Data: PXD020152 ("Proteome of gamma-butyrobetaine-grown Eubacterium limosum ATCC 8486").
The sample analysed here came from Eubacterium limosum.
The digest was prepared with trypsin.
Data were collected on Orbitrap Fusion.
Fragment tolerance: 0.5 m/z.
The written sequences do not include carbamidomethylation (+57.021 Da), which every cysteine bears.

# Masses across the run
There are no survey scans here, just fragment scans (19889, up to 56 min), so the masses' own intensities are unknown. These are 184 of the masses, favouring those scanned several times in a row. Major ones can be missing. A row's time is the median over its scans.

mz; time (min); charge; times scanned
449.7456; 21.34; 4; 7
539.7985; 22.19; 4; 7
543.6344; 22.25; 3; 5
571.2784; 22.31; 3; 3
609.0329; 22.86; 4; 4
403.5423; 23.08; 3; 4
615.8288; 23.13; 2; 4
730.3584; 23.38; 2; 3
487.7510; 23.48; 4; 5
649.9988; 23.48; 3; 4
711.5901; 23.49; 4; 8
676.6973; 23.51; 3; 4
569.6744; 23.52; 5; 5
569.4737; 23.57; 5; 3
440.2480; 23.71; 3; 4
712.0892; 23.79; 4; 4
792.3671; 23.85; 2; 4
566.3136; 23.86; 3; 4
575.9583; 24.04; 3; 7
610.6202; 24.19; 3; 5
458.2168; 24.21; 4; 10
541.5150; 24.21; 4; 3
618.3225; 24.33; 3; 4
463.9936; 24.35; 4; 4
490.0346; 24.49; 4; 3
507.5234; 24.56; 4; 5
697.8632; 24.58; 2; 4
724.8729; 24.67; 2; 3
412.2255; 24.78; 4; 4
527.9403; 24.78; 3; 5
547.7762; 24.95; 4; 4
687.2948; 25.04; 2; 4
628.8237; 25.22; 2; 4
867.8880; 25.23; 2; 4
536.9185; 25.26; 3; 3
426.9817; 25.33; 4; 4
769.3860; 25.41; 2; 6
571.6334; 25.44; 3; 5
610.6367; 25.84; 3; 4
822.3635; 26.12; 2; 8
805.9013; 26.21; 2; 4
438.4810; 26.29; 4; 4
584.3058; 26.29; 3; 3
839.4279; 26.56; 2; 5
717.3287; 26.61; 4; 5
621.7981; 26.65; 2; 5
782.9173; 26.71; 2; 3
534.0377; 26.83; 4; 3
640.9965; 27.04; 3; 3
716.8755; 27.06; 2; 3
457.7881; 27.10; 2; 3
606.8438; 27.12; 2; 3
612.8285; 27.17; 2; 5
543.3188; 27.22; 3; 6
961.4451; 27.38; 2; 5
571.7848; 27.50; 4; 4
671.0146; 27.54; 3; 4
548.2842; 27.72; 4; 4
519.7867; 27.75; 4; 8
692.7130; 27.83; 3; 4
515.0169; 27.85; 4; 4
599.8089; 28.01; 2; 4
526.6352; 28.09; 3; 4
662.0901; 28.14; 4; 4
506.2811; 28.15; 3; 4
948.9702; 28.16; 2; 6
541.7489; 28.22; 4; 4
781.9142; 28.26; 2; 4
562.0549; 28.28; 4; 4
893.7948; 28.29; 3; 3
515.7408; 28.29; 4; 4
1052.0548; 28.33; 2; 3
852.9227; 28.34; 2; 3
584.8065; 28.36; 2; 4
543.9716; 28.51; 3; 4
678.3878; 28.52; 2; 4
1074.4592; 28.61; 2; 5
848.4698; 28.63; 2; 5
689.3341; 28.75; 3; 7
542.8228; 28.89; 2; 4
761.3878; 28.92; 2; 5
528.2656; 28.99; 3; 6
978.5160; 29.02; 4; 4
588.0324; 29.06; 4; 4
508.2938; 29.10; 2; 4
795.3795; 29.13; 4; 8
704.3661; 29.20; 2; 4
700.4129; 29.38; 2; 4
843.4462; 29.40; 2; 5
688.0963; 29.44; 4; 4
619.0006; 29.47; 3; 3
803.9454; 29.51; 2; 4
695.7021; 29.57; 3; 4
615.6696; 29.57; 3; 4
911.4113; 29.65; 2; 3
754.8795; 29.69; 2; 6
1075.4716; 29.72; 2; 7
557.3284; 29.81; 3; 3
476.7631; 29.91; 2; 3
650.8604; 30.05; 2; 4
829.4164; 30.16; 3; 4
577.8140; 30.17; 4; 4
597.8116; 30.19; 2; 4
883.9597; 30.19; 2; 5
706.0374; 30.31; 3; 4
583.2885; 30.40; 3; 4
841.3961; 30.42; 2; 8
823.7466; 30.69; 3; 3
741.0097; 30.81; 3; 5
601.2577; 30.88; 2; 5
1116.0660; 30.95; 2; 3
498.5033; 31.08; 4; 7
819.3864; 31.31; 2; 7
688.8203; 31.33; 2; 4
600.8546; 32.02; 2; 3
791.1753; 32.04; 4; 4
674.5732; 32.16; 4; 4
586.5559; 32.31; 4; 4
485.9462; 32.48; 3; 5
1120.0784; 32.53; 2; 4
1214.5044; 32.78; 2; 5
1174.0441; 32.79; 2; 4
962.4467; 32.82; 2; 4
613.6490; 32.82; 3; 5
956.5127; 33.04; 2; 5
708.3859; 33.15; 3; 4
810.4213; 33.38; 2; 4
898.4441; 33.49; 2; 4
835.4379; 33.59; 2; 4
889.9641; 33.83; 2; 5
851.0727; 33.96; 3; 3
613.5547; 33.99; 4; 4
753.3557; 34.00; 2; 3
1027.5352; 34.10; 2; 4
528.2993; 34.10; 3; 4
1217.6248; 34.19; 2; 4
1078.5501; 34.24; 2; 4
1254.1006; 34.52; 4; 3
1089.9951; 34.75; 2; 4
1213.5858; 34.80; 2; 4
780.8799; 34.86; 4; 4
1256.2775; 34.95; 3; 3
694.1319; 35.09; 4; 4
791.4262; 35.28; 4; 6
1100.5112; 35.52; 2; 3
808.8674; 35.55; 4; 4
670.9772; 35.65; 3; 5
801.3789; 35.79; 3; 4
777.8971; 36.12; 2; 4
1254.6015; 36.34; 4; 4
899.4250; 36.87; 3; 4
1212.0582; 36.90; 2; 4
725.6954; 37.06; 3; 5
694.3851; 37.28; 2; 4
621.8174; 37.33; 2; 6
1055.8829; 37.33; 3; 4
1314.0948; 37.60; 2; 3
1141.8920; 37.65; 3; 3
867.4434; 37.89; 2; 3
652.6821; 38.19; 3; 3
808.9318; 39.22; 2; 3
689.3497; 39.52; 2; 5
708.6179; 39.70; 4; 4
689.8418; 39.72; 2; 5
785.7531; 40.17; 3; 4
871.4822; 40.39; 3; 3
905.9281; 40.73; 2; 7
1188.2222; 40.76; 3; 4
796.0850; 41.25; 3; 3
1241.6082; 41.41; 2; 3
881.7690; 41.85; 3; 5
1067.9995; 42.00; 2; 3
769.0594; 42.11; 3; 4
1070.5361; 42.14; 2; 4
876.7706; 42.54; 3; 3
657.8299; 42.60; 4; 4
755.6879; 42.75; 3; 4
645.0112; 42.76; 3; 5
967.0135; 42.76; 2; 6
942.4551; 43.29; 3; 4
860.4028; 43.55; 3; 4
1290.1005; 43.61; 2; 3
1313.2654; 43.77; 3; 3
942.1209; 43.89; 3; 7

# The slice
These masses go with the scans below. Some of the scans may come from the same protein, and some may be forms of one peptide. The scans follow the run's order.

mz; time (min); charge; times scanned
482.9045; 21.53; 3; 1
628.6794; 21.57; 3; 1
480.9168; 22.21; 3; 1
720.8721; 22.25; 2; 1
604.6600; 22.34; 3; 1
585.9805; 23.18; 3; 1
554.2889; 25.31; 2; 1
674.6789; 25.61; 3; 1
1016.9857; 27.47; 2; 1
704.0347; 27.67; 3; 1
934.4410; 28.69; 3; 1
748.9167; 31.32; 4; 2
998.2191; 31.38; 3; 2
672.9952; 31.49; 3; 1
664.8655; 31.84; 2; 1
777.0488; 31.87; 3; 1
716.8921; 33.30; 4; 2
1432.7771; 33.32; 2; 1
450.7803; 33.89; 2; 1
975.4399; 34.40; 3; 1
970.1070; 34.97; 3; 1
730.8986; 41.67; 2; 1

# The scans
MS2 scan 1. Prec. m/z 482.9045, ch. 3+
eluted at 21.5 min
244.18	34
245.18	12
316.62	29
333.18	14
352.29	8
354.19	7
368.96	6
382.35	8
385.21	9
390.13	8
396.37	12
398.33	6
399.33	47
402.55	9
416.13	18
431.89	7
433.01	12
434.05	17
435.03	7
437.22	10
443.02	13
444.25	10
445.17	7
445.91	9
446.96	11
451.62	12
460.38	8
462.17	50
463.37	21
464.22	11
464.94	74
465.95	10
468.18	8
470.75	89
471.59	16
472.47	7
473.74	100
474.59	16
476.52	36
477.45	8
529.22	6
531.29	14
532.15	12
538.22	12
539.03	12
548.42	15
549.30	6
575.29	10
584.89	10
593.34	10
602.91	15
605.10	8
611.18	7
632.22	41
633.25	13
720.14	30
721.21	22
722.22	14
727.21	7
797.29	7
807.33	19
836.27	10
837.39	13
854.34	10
Fragment assignments: 316.62 y6²⁺ | 333.18 y3 | 352.29 y7²⁺ | 354.19 b3-H2O | 399.33 b7-H2O²⁺ | 462.17 y4 | 473.74 y9²⁺ | 529.22 y10-H2O²⁺ | 538.22 y10²⁺ | 575.29 y5 | 593.34 b11²⁺ | 602.91 y11²⁺ | 611.18 b5-H2O | 632.22 y6 | 633.25 y6 13C | 727.21 b6-NH3 | 797.29 b7-H2O
Hits:
1. ELEEKN(deam)AGLEADK (secure, 98%)
Protein: Peptidoglycan DD-metalloendopeptidase family protein (B2M23_00220, A0AAC9QQD0)

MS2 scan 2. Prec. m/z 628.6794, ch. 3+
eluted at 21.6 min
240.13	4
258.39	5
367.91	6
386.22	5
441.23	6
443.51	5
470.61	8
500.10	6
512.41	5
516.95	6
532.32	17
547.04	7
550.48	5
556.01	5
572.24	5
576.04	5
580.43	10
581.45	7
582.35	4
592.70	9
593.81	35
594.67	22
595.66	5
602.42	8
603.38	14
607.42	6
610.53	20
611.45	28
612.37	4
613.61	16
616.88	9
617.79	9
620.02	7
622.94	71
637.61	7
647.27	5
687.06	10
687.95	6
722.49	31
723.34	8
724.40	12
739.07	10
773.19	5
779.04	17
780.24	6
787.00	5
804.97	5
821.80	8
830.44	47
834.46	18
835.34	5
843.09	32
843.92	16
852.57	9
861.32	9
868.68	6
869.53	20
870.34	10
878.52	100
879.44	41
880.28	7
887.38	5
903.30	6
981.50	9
Fragment assignments: 386.22 y3-H2O | 441.23 b4 | 512.41 b5 | 516.95 y8²⁺ | 532.32 y4 | 610.53 b11-H2O²⁺ | 611.45 b6 | 612.37 b6 13C | 622.94 precursor-H2O³⁺ | 637.61 y10²⁺ | 647.27 y5 | 687.06 y11²⁺ | 722.49 y12²⁺ | 724.40 b7 | 779.04 y13²⁺ | 804.97 b14²⁺ | 843.09 y14²⁺ | 852.57 b8 | 869.53 b15²⁺ or y15-H2O²⁺ | 878.52 y15²⁺ | 981.50 b9
Hits:
1. KAQIAVLQEQQDKQEK (secure, 99%)
Protein: Peptidoglycan DD-metalloendopeptidase family protein (B2M23_00220, A0AAC9QQD0)

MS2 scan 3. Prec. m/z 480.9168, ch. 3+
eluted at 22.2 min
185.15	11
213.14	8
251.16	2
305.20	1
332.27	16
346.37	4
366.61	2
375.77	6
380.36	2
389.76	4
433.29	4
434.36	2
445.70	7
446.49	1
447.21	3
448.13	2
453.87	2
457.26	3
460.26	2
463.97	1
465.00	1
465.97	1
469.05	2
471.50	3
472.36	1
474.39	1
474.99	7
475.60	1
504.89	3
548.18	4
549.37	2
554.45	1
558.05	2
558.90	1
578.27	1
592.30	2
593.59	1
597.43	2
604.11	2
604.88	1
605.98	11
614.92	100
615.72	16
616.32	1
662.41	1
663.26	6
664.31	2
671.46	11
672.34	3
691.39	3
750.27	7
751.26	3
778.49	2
Fragment assignments: 185.15 a2 | 213.14 b2 | 332.27 y7²⁺ | 346.37 b6²⁺ | 375.77 y8²⁺ | 389.76 b7²⁺ | 433.29 y5 | 434.36 y5 13C | 447.21 b8²⁺ | 504.89 b9²⁺ | 548.18 y6 | 549.37 y6 13C | 605.98 y12-H2O²⁺ | 614.92 y12²⁺ | 663.26 y7 | 664.31 y7 13C | 671.46 y13²⁺ | 691.39 b6 | 750.27 y8 | 751.26 y8 13C
Hits:
1. VILHEVSDDGAGTK (secure, 99%)
Protein: DUF6440 family protein (B2M23_02315, A0A0U3EPL1)

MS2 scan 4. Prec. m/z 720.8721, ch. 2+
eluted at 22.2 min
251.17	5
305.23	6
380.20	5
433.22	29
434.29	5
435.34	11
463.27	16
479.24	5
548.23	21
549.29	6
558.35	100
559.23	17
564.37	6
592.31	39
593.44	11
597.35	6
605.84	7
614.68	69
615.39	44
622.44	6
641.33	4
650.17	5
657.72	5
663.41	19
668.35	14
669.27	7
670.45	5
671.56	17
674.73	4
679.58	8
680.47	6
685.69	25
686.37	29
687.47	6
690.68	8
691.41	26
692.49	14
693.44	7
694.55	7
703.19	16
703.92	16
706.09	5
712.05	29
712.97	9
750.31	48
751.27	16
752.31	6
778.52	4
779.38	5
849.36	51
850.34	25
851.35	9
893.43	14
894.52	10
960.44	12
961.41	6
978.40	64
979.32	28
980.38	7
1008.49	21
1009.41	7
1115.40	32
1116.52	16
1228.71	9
Same neutral mass as scan 3, in a different charge state and at about the same time. Recurring here: scan 3's b6, y5, y6, y8, y12²⁺ and y13²⁺.
Fragment assignments: 305.23 y3 | 433.22 y5 | 434.29 y5 13C | 435.34 a4 | 463.27 b4 | 548.23 y6 | 549.29 y6 13C | 558.35 y11²⁺ | 564.37 a5 | 592.31 b5 | 593.44 b5 13C | 605.84 y12-H2O²⁺ | 614.68 y12²⁺ | 663.41 a6 or y7 | 671.56 y13²⁺ | 691.41 b6 | 692.49 b6 13C | 712.05 precursor-H2O²⁺ | 750.31 y8 | 751.27 y8 13C | 778.52 b7 | 849.36 y9 | 850.34 y9 13C | 893.43 b8 | 894.52 b8 13C | 960.44 y10-H2O | 978.40 y10 | 979.32 y10 13C | 1008.49 b9 | 1009.41 b9 13C | 1115.40 y11 | 1116.52 y11 13C
Hits:
1. VILHEVSDDGAGTK (secure, 99%)
Protein: DUF6440 family protein (B2M23_02315, A0A0U3EPL1)

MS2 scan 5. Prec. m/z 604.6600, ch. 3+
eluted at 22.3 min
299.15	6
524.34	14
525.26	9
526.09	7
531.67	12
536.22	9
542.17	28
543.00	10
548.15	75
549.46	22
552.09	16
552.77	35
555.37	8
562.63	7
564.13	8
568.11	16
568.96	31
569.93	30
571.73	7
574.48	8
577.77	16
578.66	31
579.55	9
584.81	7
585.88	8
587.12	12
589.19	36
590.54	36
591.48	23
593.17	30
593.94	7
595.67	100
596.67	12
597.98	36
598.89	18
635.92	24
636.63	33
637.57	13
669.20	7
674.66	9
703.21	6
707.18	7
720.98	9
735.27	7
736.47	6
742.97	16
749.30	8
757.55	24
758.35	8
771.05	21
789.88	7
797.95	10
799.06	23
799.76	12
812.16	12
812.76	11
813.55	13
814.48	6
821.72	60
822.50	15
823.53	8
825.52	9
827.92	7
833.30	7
Fragment assignments: 299.15 b3 | 524.34 b5-H2O | 536.22 y9²⁺ | 542.17 b5 | 543.00 b5 13C | 548.15 y14³⁺ | 635.92 y11²⁺ | 757.55 y13²⁺ | 797.95 b14²⁺ | 821.72 y14²⁺
Hits:
1. AVQNEAKEQQNQLLAK (secure, 99%)
Protein: Peptidoglycan DD-metalloendopeptidase family protein (B2M23_00220, A0AAC9QQD0)

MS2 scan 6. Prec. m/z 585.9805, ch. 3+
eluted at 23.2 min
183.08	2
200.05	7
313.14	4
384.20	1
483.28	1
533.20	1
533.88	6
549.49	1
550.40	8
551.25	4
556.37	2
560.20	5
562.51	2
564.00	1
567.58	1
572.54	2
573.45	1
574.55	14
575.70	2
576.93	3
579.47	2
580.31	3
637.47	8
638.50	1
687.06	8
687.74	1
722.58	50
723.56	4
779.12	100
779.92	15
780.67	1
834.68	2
Relative to scan 2, this peptide measures about 128.10 Da lighter. Recurring here: that scan's y10²⁺, y11²⁺, y12²⁺ and y13²⁺. Moved by the same mass: scan 2's b4 to 313.14 (b3 here).
Fragment assignments: 183.08 b2-NH3 | 200.05 b2 | 313.14 b3 | 562.51 y14³⁺ | 637.47 y10²⁺ | 687.06 y11²⁺ | 722.58 y12²⁺ | 779.12 y13²⁺
Hits:
1. AQIAVLQEQQDKQEK (probable, 90%)
Protein: Peptidoglycan DD-metalloendopeptidase family protein (B2M23_00220, A0AAC9QQD0)

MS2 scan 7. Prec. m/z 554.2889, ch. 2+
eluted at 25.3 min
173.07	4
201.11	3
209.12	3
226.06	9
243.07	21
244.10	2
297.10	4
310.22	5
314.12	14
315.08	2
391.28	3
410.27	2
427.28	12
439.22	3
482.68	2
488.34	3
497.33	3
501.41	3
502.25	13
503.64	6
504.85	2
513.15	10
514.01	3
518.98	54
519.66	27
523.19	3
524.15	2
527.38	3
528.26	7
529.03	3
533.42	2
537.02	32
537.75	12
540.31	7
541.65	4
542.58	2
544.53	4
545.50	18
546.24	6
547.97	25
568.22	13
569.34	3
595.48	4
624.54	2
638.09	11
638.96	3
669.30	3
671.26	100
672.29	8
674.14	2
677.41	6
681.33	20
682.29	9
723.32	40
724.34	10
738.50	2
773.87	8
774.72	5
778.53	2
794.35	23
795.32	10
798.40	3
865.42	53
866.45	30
Fragment assignments: 226.06 b2-NH3 | 243.07 b2 | 297.10 b3-NH3 | 310.22 y2 | 314.12 b3 | 410.27 b4-NH3 | 427.28 b4 | 439.22 y3 | 523.19 b5-NH3 | 540.31 b5 | 545.50 precursor-H2O²⁺ | 568.22 y4 | 569.34 y4 13C | 669.30 b6 | 681.33 y5 | 682.29 y5 13C | 794.35 y6 | 795.32 y6 13C | 798.40 b7 | 865.42 y7 | 866.45 y7 13C
Hits:
1. NQALIEEYK (secure, 99%)
Protein: Peptidoglycan DD-metalloendopeptidase family protein (B2M23_00220, A0AAC9QQD0)

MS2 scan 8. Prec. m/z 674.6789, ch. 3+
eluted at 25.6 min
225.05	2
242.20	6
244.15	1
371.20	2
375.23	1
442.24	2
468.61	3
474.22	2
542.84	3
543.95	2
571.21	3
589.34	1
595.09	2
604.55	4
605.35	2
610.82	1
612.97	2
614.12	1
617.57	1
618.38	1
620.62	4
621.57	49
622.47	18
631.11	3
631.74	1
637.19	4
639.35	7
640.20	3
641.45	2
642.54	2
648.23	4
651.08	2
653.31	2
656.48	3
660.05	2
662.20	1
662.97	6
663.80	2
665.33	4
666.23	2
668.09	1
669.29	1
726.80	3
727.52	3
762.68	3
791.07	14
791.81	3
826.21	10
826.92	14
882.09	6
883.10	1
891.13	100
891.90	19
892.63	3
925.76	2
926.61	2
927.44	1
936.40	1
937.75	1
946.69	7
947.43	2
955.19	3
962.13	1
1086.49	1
Fragment assignments: 225.05 b2-NH3 | 242.20 b2 | 371.20 b3 | 474.22 y4 | 542.84 y10²⁺ | 660.05 b14²⁺ | 726.80 y14²⁺ | 762.68 y15²⁺ | 791.07 y16²⁺ | 826.21 y17²⁺ | 891.13 y18²⁺ | 955.19 y19²⁺
Hits:
1. IQEAGAVLVGGHSVDDTEPK (secure, 99%)
Protein: Selenide, water dikinase (selD, A0ABT5UQ96)

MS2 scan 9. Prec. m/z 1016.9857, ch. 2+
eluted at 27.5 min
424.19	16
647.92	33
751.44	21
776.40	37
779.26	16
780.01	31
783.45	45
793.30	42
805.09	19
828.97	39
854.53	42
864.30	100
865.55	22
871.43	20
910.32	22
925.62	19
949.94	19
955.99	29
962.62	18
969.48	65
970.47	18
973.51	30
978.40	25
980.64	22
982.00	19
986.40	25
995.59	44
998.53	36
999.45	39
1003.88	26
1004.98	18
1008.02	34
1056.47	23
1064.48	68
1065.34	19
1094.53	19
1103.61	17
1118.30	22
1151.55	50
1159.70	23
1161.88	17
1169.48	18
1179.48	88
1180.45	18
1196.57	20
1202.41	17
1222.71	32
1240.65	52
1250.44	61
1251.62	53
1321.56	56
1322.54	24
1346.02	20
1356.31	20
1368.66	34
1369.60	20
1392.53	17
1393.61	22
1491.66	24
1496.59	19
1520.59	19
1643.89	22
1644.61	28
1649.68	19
Fragment assignments: 783.45 b9 | 793.30 y7 | 854.53 b10 | 864.30 y8 | 969.48 b11 | 970.47 b11 13C | 1008.02 precursor-H2O²⁺ | 1056.47 b12 | 1064.48 y10 | 1065.34 y10 13C | 1151.55 b13-H2O | 1169.48 b13 | 1179.48 y11 | 1180.45 y11 13C | 1240.65 b14 | 1250.44 y12 | 1251.62 y12 13C | 1321.56 y13 | 1322.54 y13 13C | 1368.66 b15 | 1369.60 b15 13C | 1392.53 y14 | 1496.59 b16 | 1520.59 y15 | 1643.89 b17 | 1649.68 y16
Hits:
1. AGIAAEQAAADSIAQQM(ox)GGEK (secure, 99%)
Protein: Peptidoglycan DD-metalloendopeptidase family protein (B2M23_00220, A0AAC9QQD0)

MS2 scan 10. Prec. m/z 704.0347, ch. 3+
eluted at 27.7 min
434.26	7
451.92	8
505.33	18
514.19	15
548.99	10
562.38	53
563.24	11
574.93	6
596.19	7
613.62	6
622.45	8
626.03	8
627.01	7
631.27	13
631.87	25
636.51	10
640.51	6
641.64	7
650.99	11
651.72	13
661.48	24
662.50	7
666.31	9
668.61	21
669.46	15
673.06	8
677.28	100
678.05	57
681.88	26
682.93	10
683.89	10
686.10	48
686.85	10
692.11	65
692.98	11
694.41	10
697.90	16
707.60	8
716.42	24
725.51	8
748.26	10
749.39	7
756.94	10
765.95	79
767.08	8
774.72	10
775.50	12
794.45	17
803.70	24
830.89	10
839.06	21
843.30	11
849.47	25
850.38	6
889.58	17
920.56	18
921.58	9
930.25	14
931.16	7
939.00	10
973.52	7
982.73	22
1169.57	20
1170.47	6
Fragment assignments: 434.26 y4 | 451.92 y10-H2O²⁺ | 505.33 y5 | 562.38 y6 or b5 | 622.45 b12-H2O²⁺ | 631.27 b12²⁺ | 661.48 y7 | 662.50 y7 13C | 673.06 b13-H2O²⁺ | 681.88 b13²⁺ | 716.42 b14-H2O²⁺ | 725.51 b14²⁺ | 765.95 b15-H2O²⁺ or y16-H2O²⁺ | 794.45 b16-H2O²⁺ | 803.70 b16²⁺ | 839.06 b17²⁺ | 849.47 y9 | 850.38 y9 13C | 889.58 b18²⁺ | 920.56 y10 | 921.58 y10 13C | 930.25 b19-H2O²⁺ | 939.00 b19²⁺ | 982.73 b20²⁺
Hits:
1. LATLYGHM(ox)SSIATSVGATVSK (secure, 99%)
Protein: Peptidoglycan DD-metalloendopeptidase family protein (B2M23_00220, A0AAC9QQD0)

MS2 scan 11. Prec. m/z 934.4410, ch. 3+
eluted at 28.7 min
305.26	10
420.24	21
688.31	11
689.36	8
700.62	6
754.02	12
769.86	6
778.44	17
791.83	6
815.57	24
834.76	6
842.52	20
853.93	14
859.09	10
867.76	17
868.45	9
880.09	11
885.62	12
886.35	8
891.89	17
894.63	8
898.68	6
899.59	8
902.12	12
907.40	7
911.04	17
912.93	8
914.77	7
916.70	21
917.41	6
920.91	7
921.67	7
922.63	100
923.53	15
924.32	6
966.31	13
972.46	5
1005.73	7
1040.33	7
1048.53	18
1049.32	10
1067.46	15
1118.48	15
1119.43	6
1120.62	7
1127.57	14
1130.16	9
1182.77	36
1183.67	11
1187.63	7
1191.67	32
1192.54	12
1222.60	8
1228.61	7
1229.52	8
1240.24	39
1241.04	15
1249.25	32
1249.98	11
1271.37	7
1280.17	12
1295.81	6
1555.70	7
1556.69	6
Fragment assignments: none
Hits: unassigned

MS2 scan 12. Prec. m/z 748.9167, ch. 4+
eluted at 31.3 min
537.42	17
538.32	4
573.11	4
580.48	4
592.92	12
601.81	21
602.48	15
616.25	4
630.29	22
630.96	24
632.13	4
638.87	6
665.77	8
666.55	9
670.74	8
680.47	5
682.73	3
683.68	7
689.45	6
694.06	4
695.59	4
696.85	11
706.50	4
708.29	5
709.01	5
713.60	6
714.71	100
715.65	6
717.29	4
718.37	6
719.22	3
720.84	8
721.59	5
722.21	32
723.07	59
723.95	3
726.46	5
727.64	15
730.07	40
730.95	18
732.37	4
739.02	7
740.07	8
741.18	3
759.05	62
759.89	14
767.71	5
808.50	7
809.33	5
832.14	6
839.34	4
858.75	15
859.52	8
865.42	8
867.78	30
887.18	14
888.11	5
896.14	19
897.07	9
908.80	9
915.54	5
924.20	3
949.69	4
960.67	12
Fragment assignments: 537.42 y10²⁺ | 601.81 y11²⁺ | 730.07 b14-H2O²⁺ or y14²⁺ | 759.05 y15²⁺ | 867.78 b17²⁺ | 887.18 b18-H2O²⁺ | 896.14 b18²⁺ | 908.80 y18²⁺ | 960.67 b19²⁺
Hits:
1. KVIEGSSYVTIVTVGEAGEPHPIIVGNVK (probable, 90%)
Protein: Pyridoxamine 5'-phosphate oxidase (B2M23_18585, A0AAC9QXM5)

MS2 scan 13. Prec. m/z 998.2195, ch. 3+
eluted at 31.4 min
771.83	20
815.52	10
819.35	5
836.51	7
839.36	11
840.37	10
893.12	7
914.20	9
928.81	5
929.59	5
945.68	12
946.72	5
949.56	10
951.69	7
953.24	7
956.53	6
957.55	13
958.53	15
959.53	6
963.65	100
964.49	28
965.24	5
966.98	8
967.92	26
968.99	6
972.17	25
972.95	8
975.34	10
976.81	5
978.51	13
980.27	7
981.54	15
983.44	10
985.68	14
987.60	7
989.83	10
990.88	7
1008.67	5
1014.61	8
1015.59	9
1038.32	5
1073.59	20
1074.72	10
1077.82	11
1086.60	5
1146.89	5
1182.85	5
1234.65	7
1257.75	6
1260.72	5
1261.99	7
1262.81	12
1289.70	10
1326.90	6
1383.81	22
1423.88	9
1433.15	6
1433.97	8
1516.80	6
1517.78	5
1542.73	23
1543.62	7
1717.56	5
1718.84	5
Fragment assignments: 839.36 y8 | 949.56 b28³⁺ or y28-H2O³⁺ | 958.53 y9-H2O | 963.65 b9 | 964.49 b9 13C | 965.24 y19²⁺ | 1015.59 y20²⁺ | 1073.59 y10 | 1074.72 y10 13C | 1077.82 b21²⁺ | 1146.89 y22²⁺ | 1182.85 b23²⁺ | 1326.90 y26²⁺ | 1423.88 b28²⁺ or y28-H2O²⁺ | 1516.80 y15 | 1517.78 y15 13C
Hits:
1. KVIEGSSYVTIVTVGEAGEPHPIIVGNVK (probable, 90%)
Protein: Pyridoxamine 5'-phosphate oxidase (B2M23_18585, A0AAC9QXM5)

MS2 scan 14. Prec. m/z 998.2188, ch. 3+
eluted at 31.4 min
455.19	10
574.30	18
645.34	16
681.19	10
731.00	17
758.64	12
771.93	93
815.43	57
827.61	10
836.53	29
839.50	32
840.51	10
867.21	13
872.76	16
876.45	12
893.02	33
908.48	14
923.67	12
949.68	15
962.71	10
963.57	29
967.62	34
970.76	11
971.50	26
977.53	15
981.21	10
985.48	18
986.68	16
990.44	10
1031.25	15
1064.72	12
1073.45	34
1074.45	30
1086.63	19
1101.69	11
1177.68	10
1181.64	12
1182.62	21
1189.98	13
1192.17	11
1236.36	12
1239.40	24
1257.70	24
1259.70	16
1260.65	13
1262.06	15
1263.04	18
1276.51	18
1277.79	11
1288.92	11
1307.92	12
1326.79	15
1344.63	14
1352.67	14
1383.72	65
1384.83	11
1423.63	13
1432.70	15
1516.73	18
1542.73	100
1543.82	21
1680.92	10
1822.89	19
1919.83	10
Same precursor as scan 13 and at about the same time. Shared peaks include that scan's b9, b23²⁺, y8, y10, y15 and y26²⁺.
Fragment assignments: 839.50 y8 | 840.51 y8 13C | 867.21 b17²⁺ | 908.48 y18²⁺ | 949.68 b28³⁺ or y28-H2O³⁺ | 963.57 b9 | 1073.45 y10 | 1177.68 b11 | 1182.62 b23²⁺ | 1189.98 y23²⁺ | 1239.40 b24²⁺ | 1259.70 y12 | 1260.65 y12 13C | 1262.06 y25²⁺ | 1276.51 b12 | 1288.92 b25²⁺ | 1326.79 y26²⁺ | 1383.72 y27²⁺ | 1423.63 b28²⁺ or y28-H2O²⁺ | 1432.70 y28²⁺ | 1516.73 y15 | 1919.83 b19
Hits:
1. KVIEGSSYVTIVTVGEAGEPHPIIVGNVK (secure, 99%)
Protein: Pyridoxamine 5'-phosphate oxidase (B2M23_18585, A0AAC9QXM5)

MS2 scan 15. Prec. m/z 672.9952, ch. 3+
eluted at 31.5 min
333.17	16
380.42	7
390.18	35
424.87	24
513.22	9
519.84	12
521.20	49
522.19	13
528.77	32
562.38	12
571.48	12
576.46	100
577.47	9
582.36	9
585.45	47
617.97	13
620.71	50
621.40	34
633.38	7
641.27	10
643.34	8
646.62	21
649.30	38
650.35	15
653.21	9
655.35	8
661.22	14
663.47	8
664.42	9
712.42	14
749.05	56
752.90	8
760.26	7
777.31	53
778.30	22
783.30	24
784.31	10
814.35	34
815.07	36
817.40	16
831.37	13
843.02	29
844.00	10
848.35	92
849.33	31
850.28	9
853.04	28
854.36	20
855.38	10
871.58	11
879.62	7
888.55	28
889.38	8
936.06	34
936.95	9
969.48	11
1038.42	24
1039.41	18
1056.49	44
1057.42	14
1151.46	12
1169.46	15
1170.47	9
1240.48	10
Relative to scan 9, this peptide measures about 15.99 Da lighter. Recurring here: that scan's b9, b10, b11, b12, b13 and b14. Shifted by that mass: scan 9's y7 to 777.31, y8 to 848.35.
Fragment assignments: 333.17 y3 | 390.18 y4 | 424.87 y8²⁺ | 513.22 b6 | 519.84 b12-H2O²⁺ | 521.20 y5 | 522.19 y5 13C | 528.77 b12²⁺ | 576.46 b13-H2O²⁺ | 582.36 y11²⁺ | 585.45 b13²⁺ | 617.97 y12²⁺ | 620.71 b14²⁺ | 641.27 b7 | 649.30 y6 | 650.35 y6 13C | 653.21 y13²⁺ | 712.42 b8 | 749.05 b16²⁺ | 752.90 y15²⁺ | 760.26 y7-NH3 | 777.31 y7 | 778.30 y7 13C | 783.30 b9 | 784.31 b9 13C | 814.35 b17²⁺ | 817.40 y16²⁺ | 831.37 y8-NH3 | 843.02 b18²⁺ | 848.35 y8 | 849.33 y8 13C | 853.04 y17²⁺ | 854.36 b10 | 855.38 b10 13C | 871.58 b19²⁺ | 879.62 y18-H2O²⁺ | 888.55 y18²⁺ | 936.06 b20²⁺ | 969.48 b11 | 1038.42 b12-H2O | 1039.41 b12-H2O 13C | 1056.49 b12 | 1057.42 b12 13C | 1169.46 b13 | 1170.47 b13 13C | 1240.48 b14
Hits:
1. AGIAAEQAAADSIAQQMGGEK (secure, 99%)
Protein: Peptidoglycan DD-metalloendopeptidase family protein (B2M23_00220, A0AAC9QQD0)

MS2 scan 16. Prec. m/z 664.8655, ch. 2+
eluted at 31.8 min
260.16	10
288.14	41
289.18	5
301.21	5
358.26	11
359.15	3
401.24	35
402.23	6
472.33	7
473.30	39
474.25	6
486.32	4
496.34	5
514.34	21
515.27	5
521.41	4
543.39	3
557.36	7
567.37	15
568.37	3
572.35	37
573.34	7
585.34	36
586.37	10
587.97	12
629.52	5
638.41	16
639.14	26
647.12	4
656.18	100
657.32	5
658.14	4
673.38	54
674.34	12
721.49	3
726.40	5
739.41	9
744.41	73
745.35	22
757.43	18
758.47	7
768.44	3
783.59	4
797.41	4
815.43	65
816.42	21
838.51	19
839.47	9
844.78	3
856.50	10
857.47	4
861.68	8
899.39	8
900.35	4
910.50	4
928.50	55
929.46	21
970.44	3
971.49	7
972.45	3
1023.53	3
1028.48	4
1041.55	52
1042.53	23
Fragment assignments: 260.16 a2 | 288.14 b2 | 301.21 y3 | 358.26 y4 | 359.15 y4 13C | 401.24 b3 | 402.23 b3 13C | 473.30 y5 | 474.25 y5 13C | 486.32 a4 | 496.34 b4-H2O | 514.34 b4 | 515.27 b4 13C | 521.41 y11²⁺ | 557.36 a5 | 567.37 b5-H2O | 572.35 y6 | 573.34 y6 13C | 585.34 b5 | 586.37 b5 13C | 638.41 b6-H2O | 656.18 precursor-H2O²⁺ | 673.38 y7 | 674.34 y7 13C | 726.40 y8-H2O | 739.41 b7-H2O | 744.41 y8 | 745.35 y8 13C | 757.43 b7 | 758.47 b7 13C | 797.41 y9-H2O | 815.43 y9 | 816.42 y9 13C | 838.51 b8-H2O | 839.47 b8-H2O 13C | 856.50 b8 | 857.47 b8 13C | 910.50 y10-H2O | 928.50 y10 | 929.46 y10 13C | 971.49 b9 | 972.45 b9 13C | 1023.53 y11-H2O | 1028.48 b10 | 1041.55 y11 | 1042.53 y11 13C
Hits:
1. TWILAATVDGGPK (secure, 99%)
Protein: Pyridoxamine 5'-phosphate oxidase (B2M23_18585, A0AAC9QXM5)

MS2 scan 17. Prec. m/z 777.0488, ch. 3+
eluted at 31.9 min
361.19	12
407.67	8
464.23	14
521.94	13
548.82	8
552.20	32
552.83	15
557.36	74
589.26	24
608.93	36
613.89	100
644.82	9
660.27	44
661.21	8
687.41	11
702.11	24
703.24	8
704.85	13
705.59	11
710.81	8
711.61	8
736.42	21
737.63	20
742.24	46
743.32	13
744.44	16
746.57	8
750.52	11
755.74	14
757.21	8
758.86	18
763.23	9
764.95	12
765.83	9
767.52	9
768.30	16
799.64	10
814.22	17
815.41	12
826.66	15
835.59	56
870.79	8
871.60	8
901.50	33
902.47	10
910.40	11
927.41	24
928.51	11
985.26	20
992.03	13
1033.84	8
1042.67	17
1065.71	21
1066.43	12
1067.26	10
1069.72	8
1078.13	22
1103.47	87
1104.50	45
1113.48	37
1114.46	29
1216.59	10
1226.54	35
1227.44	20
Fragment assignments: 361.19 y3 | 407.67 b8²⁺ | 552.20 y10²⁺ | 557.36 b11²⁺ | 589.26 y5 | 608.93 y11²⁺ | 613.89 b12²⁺ | 644.82 y12²⁺ | 660.27 y6 | 661.21 y6 13C | 702.11 y13²⁺ | 758.86 y14²⁺ | 835.59 b16²⁺ | 870.79 b17²⁺ | 901.50 y8 | 902.47 y8 13C | 910.40 b9-NH3 | 927.41 b9 | 1042.67 b20²⁺ or y20-H2O²⁺ | 1078.13 b21²⁺ | 1103.47 y10 | 1104.50 y10 13C | 1113.48 b11 | 1114.46 b11 13C | 1216.59 y11 | 1226.54 b12 | 1227.44 b12 13C
Hits:
1. QVNESNAAIDAIN(deam)SQIADLDAR (favoured, 65%)
2. QVNESNAAIDAINSQ(deam)IADLDAR (outside chance, 20%)
The site of the modification is ambiguous.
Protein: Peptidoglycan DD-metalloendopeptidase family protein (B2M23_00220, A0AAC9QQD0)

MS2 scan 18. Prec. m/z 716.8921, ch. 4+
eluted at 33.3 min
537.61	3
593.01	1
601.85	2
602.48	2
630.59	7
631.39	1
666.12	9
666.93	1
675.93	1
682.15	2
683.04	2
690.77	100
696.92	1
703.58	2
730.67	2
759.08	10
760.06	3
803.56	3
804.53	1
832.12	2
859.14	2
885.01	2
Relative to scan 12, this peptide measures about 128.10 Da lighter. Recurring here: scan 12's y10²⁺ and y11²⁺. Moved by the same mass, divided by the ion's charge: scan 12's b17²⁺ to 803.56 (b16²⁺ here).
Fragment assignments: 537.61 y10²⁺ | 601.85 y11²⁺ | 630.59 y12²⁺ | 666.12 y13²⁺ | 730.67 y14²⁺ | 759.08 y15²⁺ or b15-H2O²⁺ | 803.56 b16²⁺
Hits:
1. VIEGSSYVTIVTVGEAGEPHPIIVGNVK (probable, 90%)
Protein: Pyridoxamine 5'-phosphate oxidase (B2M23_18585, A0AAC9QXM5)

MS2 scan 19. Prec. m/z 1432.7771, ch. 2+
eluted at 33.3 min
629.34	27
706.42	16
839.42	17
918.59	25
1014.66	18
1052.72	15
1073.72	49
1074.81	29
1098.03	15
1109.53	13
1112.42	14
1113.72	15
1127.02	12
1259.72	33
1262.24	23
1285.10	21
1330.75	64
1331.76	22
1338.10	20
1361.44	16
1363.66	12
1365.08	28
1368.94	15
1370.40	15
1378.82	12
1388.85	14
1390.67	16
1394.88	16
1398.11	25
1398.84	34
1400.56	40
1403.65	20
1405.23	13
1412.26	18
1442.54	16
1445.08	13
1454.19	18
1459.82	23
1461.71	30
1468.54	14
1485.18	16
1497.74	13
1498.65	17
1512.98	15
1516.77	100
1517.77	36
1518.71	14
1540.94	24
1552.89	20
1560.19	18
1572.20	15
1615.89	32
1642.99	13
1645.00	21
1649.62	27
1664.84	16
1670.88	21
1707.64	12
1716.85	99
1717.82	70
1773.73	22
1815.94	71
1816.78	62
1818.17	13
Compared with scan 14, the neutral mass is about 128.09 Da lighter. The peaks in common include that scan's y8, y10, y12, y15 and y25²⁺.
Fragment assignments: 629.34 y6 | 839.42 y8 | 1073.72 y10 | 1074.81 y10 13C | 1259.72 y12 | 1262.24 y25²⁺ | 1330.75 y13 | 1331.76 y13 13C | 1459.82 y14 | 1516.77 y15 | 1517.77 y15 13C | 1615.89 y16 | 1716.85 y17 | 1717.82 y17 13C | 1815.94 y18 | 1816.78 y18 13C
Hits:
1. VIEGSSYVTIVTVGEAGEPHPIIVGNVK (probable, 90%)
Protein: Pyridoxamine 5'-phosphate oxidase (B2M23_18585, A0AAC9QXM5)

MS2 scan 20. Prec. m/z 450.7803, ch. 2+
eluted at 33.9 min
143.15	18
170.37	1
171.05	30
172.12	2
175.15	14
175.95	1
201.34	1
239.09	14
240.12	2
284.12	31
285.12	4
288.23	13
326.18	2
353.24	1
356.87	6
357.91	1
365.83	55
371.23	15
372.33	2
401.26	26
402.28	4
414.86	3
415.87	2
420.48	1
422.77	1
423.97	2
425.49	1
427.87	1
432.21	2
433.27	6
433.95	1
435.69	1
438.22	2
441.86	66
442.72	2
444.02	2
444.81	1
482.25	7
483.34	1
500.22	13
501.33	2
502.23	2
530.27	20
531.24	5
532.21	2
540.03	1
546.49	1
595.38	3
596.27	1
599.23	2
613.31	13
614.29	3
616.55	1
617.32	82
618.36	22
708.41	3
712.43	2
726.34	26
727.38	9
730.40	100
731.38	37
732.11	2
Fragment assignments: 143.15 a2 | 171.05 b2 | 175.15 y1 | 284.12 b3 | 288.23 y2 | 365.83 y6²⁺ | 371.23 b4 | 372.33 b4 13C | 401.26 y3 | 402.28 y3 13C | 441.86 precursor-H2O²⁺ | 482.25 b5-H2O | 483.34 b5-H2O 13C | 500.22 b5 | 501.33 b5 13C | 530.27 y4 | 531.24 y4 13C | 595.38 b6-H2O | 596.27 b6-H2O 13C | 613.31 b6 | 614.29 b6 13C | 617.32 y5 | 618.36 y5 13C | 708.41 b7-H2O | 726.34 b7 | 727.38 b7 13C | 730.40 y6 | 731.38 y6 13C
Hits:
1. GILSEILR (secure, 99%)
Protein: Selenide, water dikinase (selD, A0ABT5UQ96)

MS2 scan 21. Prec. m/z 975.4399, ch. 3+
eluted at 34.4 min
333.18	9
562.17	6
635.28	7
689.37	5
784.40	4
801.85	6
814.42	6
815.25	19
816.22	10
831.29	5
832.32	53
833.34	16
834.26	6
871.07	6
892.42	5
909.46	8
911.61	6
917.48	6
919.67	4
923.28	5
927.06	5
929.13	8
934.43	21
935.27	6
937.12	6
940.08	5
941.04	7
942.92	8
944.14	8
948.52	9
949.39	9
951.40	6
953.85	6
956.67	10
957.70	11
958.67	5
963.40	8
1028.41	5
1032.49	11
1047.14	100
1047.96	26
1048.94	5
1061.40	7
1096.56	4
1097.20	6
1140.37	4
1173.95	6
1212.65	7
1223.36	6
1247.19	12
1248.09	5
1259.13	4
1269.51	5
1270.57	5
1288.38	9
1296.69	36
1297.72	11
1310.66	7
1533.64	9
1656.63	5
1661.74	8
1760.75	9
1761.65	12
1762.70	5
Fragment assignments: 333.18 y3 | 689.37 y6 | 784.40 y7-H2O | 814.42 b7-H2O | 815.25 b7-NH3 | 816.22 b7-NH3 13C | 832.32 b7 | 833.34 b7 13C | 917.48 y8 | 940.08 y16-H2O²⁺ | 1028.41 b9 | 1032.49 y9 | 1047.14 y18²⁺ | 1096.56 y19²⁺ | 1247.19 b21²⁺ | 1259.13 y22-H2O²⁺ | 1269.51 b11 | 1270.57 b11 13C | 1296.69 b22²⁺ | 1310.66 y11
Hits:
1. M(ox)QNDLDVPVQISEEDYDDIQEVDAK (probable, 90%)
Protein: Putative PIN and TRAM-domain containing protein (ELLFYP34_03538, A0A6N3EP99)

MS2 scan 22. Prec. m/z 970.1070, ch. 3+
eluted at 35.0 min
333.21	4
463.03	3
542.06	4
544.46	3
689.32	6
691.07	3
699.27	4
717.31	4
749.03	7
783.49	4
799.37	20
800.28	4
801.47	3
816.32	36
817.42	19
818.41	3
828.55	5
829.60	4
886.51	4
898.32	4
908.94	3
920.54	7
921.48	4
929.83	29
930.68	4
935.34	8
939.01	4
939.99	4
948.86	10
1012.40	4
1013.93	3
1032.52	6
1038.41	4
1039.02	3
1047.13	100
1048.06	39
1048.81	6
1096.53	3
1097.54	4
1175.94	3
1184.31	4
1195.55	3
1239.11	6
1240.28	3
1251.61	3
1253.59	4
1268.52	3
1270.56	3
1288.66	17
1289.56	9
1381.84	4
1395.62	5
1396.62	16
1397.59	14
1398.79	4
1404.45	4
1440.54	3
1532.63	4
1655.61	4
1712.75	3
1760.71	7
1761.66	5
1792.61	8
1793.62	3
Against scan 21, this peptide measures about 16.00 Da lighter. Recurring here: that scan's y3, y6, y9, y18²⁺ and y19²⁺. Moved by the same mass, divided by the ion's charge: scan 21's b7 to 816.32, b9 to 1012.40, b11 to 1253.59, b21²⁺ to 1239.11, b22²⁺ to 1288.66.
Fragment assignments: 333.21 y3 | 689.32 y6 | 699.27 b6-H2O | 717.31 b6 | 799.37 b7-NH3 | 800.28 b7-NH3 13C | 816.32 b7 | 817.42 b7 13C | 828.55 y14²⁺ | 929.83 b16-H2O²⁺ | 939.01 b16²⁺ | 948.86 y16²⁺ | 1012.40 b9 | 1032.52 y9 | 1047.13 y18²⁺ | 1096.53 y19²⁺ | 1195.55 y10 | 1239.11 b21²⁺ | 1253.59 b11 | 1288.66 b22²⁺ | 1381.84 b24²⁺ | 1655.61 y14
Hits:
1. MQNDLDVPVQISEEDYDDIQEVDAK (probable, 90%)
Protein: Putative PIN and TRAM-domain containing protein (ELLFYP34_03538, A0A6N3EP99)

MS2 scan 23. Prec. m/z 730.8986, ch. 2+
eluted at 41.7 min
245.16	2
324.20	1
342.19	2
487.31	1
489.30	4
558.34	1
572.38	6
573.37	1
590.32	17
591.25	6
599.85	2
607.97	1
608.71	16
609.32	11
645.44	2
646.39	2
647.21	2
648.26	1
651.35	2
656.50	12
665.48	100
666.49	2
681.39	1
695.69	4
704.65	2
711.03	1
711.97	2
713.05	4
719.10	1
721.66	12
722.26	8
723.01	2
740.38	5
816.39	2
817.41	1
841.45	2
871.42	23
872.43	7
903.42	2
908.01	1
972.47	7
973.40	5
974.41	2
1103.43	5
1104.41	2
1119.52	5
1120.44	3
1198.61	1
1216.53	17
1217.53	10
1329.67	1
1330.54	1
Fragment assignments: 245.16 y2 | 342.19 b3 | 489.30 b4 | 558.34 y5 | 572.38 b5-H2O | 573.37 b5-H2O 13C | 590.32 b5 | 591.25 b5 13C | 645.44 y6 | 721.66 precursor-H2O²⁺ | 816.39 b7 | 817.41 b7 13C | 871.42 y8 | 872.43 y8 13C | 903.42 b8 | 972.47 y9 | 973.40 y9 13C | 974.41 b9 | 1103.43 b10 | 1104.41 b10 13C | 1119.52 y10 | 1120.44 y10 13C | 1216.53 b11 | 1217.53 b11 13C | 1329.67 b12
Hits:
1. EVIFTPESAELLL (secure, 99%)
Protein: Pyridoxamine 5'-phosphate oxidase (B2M23_18585, A0AAC9QXM5)

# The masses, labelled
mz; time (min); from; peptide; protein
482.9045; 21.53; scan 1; ELEEKN(deam)AGLEADK; Peptidoglycan DD-metalloendopeptidase family protein (A0AAC9QQD0)
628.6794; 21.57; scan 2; KAQIAVLQEQQDKQEK; Peptidoglycan DD-metalloendopeptidase family protein (A0AAC9QQD0)
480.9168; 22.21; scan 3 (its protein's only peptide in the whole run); VILHEVSDDGAGTK; DUF6440 family protein (A0A0U3EPL1) (rests on one peptide)
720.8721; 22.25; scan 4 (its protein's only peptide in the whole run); VILHEVSDDGAGTK; DUF6440 family protein (A0A0U3EPL1) (rests on one peptide)
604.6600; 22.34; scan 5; AVQNEAKEQQNQLLAK; Peptidoglycan DD-metalloendopeptidase family protein (A0AAC9QQD0)
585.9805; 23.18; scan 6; AQIAVLQEQQDKQEK; Peptidoglycan DD-metalloendopeptidase family protein (A0AAC9QQD0)
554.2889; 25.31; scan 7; NQALIEEYK; Peptidoglycan DD-metalloendopeptidase family protein (A0AAC9QQD0)
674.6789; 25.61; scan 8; IQEAGAVLVGGHSVDDTEPK; selD
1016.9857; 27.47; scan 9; AGIAAEQAAADSIAQQM(ox)GGEK; Peptidoglycan DD-metalloendopeptidase family protein (A0AAC9QQD0)
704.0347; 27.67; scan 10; LATLYGHM(ox)SSIATSVGATVSK; Peptidoglycan DD-metalloendopeptidase family protein (A0AAC9QQD0)
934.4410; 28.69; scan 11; no label; -
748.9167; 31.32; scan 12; KVIEGSSYVTIVTVGEAGEPHPIIVGNVK; Pyridoxamine 5'-phosphate oxidase (A0AAC9QXM5)
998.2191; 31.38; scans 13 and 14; KVIEGSSYVTIVTVGEAGEPHPIIVGNVK; Pyridoxamine 5'-phosphate oxidase (A0AAC9QXM5)
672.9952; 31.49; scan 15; AGIAAEQAAADSIAQQMGGEK; Peptidoglycan DD-metalloendopeptidase family protein (A0AAC9QQD0)
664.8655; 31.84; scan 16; TWILAATVDGGPK; Pyridoxamine 5'-phosphate oxidase (A0AAC9QXM5)
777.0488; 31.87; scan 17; QVNESNAAIDAIN(deam)SQIADLDAR (site uncertain); Peptidoglycan DD-metalloendopeptidase family protein (A0AAC9QQD0)
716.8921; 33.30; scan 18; VIEGSSYVTIVTVGEAGEPHPIIVGNVK; Pyridoxamine 5'-phosphate oxidase (A0AAC9QXM5)
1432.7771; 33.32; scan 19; VIEGSSYVTIVTVGEAGEPHPIIVGNVK; Pyridoxamine 5'-phosphate oxidase (A0AAC9QXM5)
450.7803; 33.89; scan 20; GILSEILR; selD
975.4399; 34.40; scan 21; M(ox)QNDLDVPVQISEEDYDDIQEVDAK; Putative PIN and TRAM-domain containing protein (A0A6N3EP99)
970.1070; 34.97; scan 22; MQNDLDVPVQISEEDYDDIQEVDAK; Putative PIN and TRAM-domain containing protein (A0A6N3EP99)
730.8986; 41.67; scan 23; EVIFTPESAELLL; Pyridoxamine 5'-phosphate oxidase (A0AAC9QXM5)

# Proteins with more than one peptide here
- Scans 1, 2, 5, 6, 7, 9, 10, 15 and 17: 8 peptides of Peptidoglycan DD-metalloendopeptidase family protein (B2M23_00220, A0AAC9QQD0). These scans cover residues 61-82, 87-102, 159-171, 179-224 and 313-333 of its 377 residues.
- Scans 8 and 20: 2 peptides of Selenide, water dikinase (selD, A0ABT5UQ96). These scans cover residues 115-122 and 128-147 of its 348 residues.
- Scans 12, 13, 14, 16, 18, 19 and 23: 4 peptides of Pyridoxamine 5'-phosphate oxidase (B2M23_18585, A0AAC9QXM5). These scans cover residues 9-37, 63-75 and 89-101 of its 101 residues.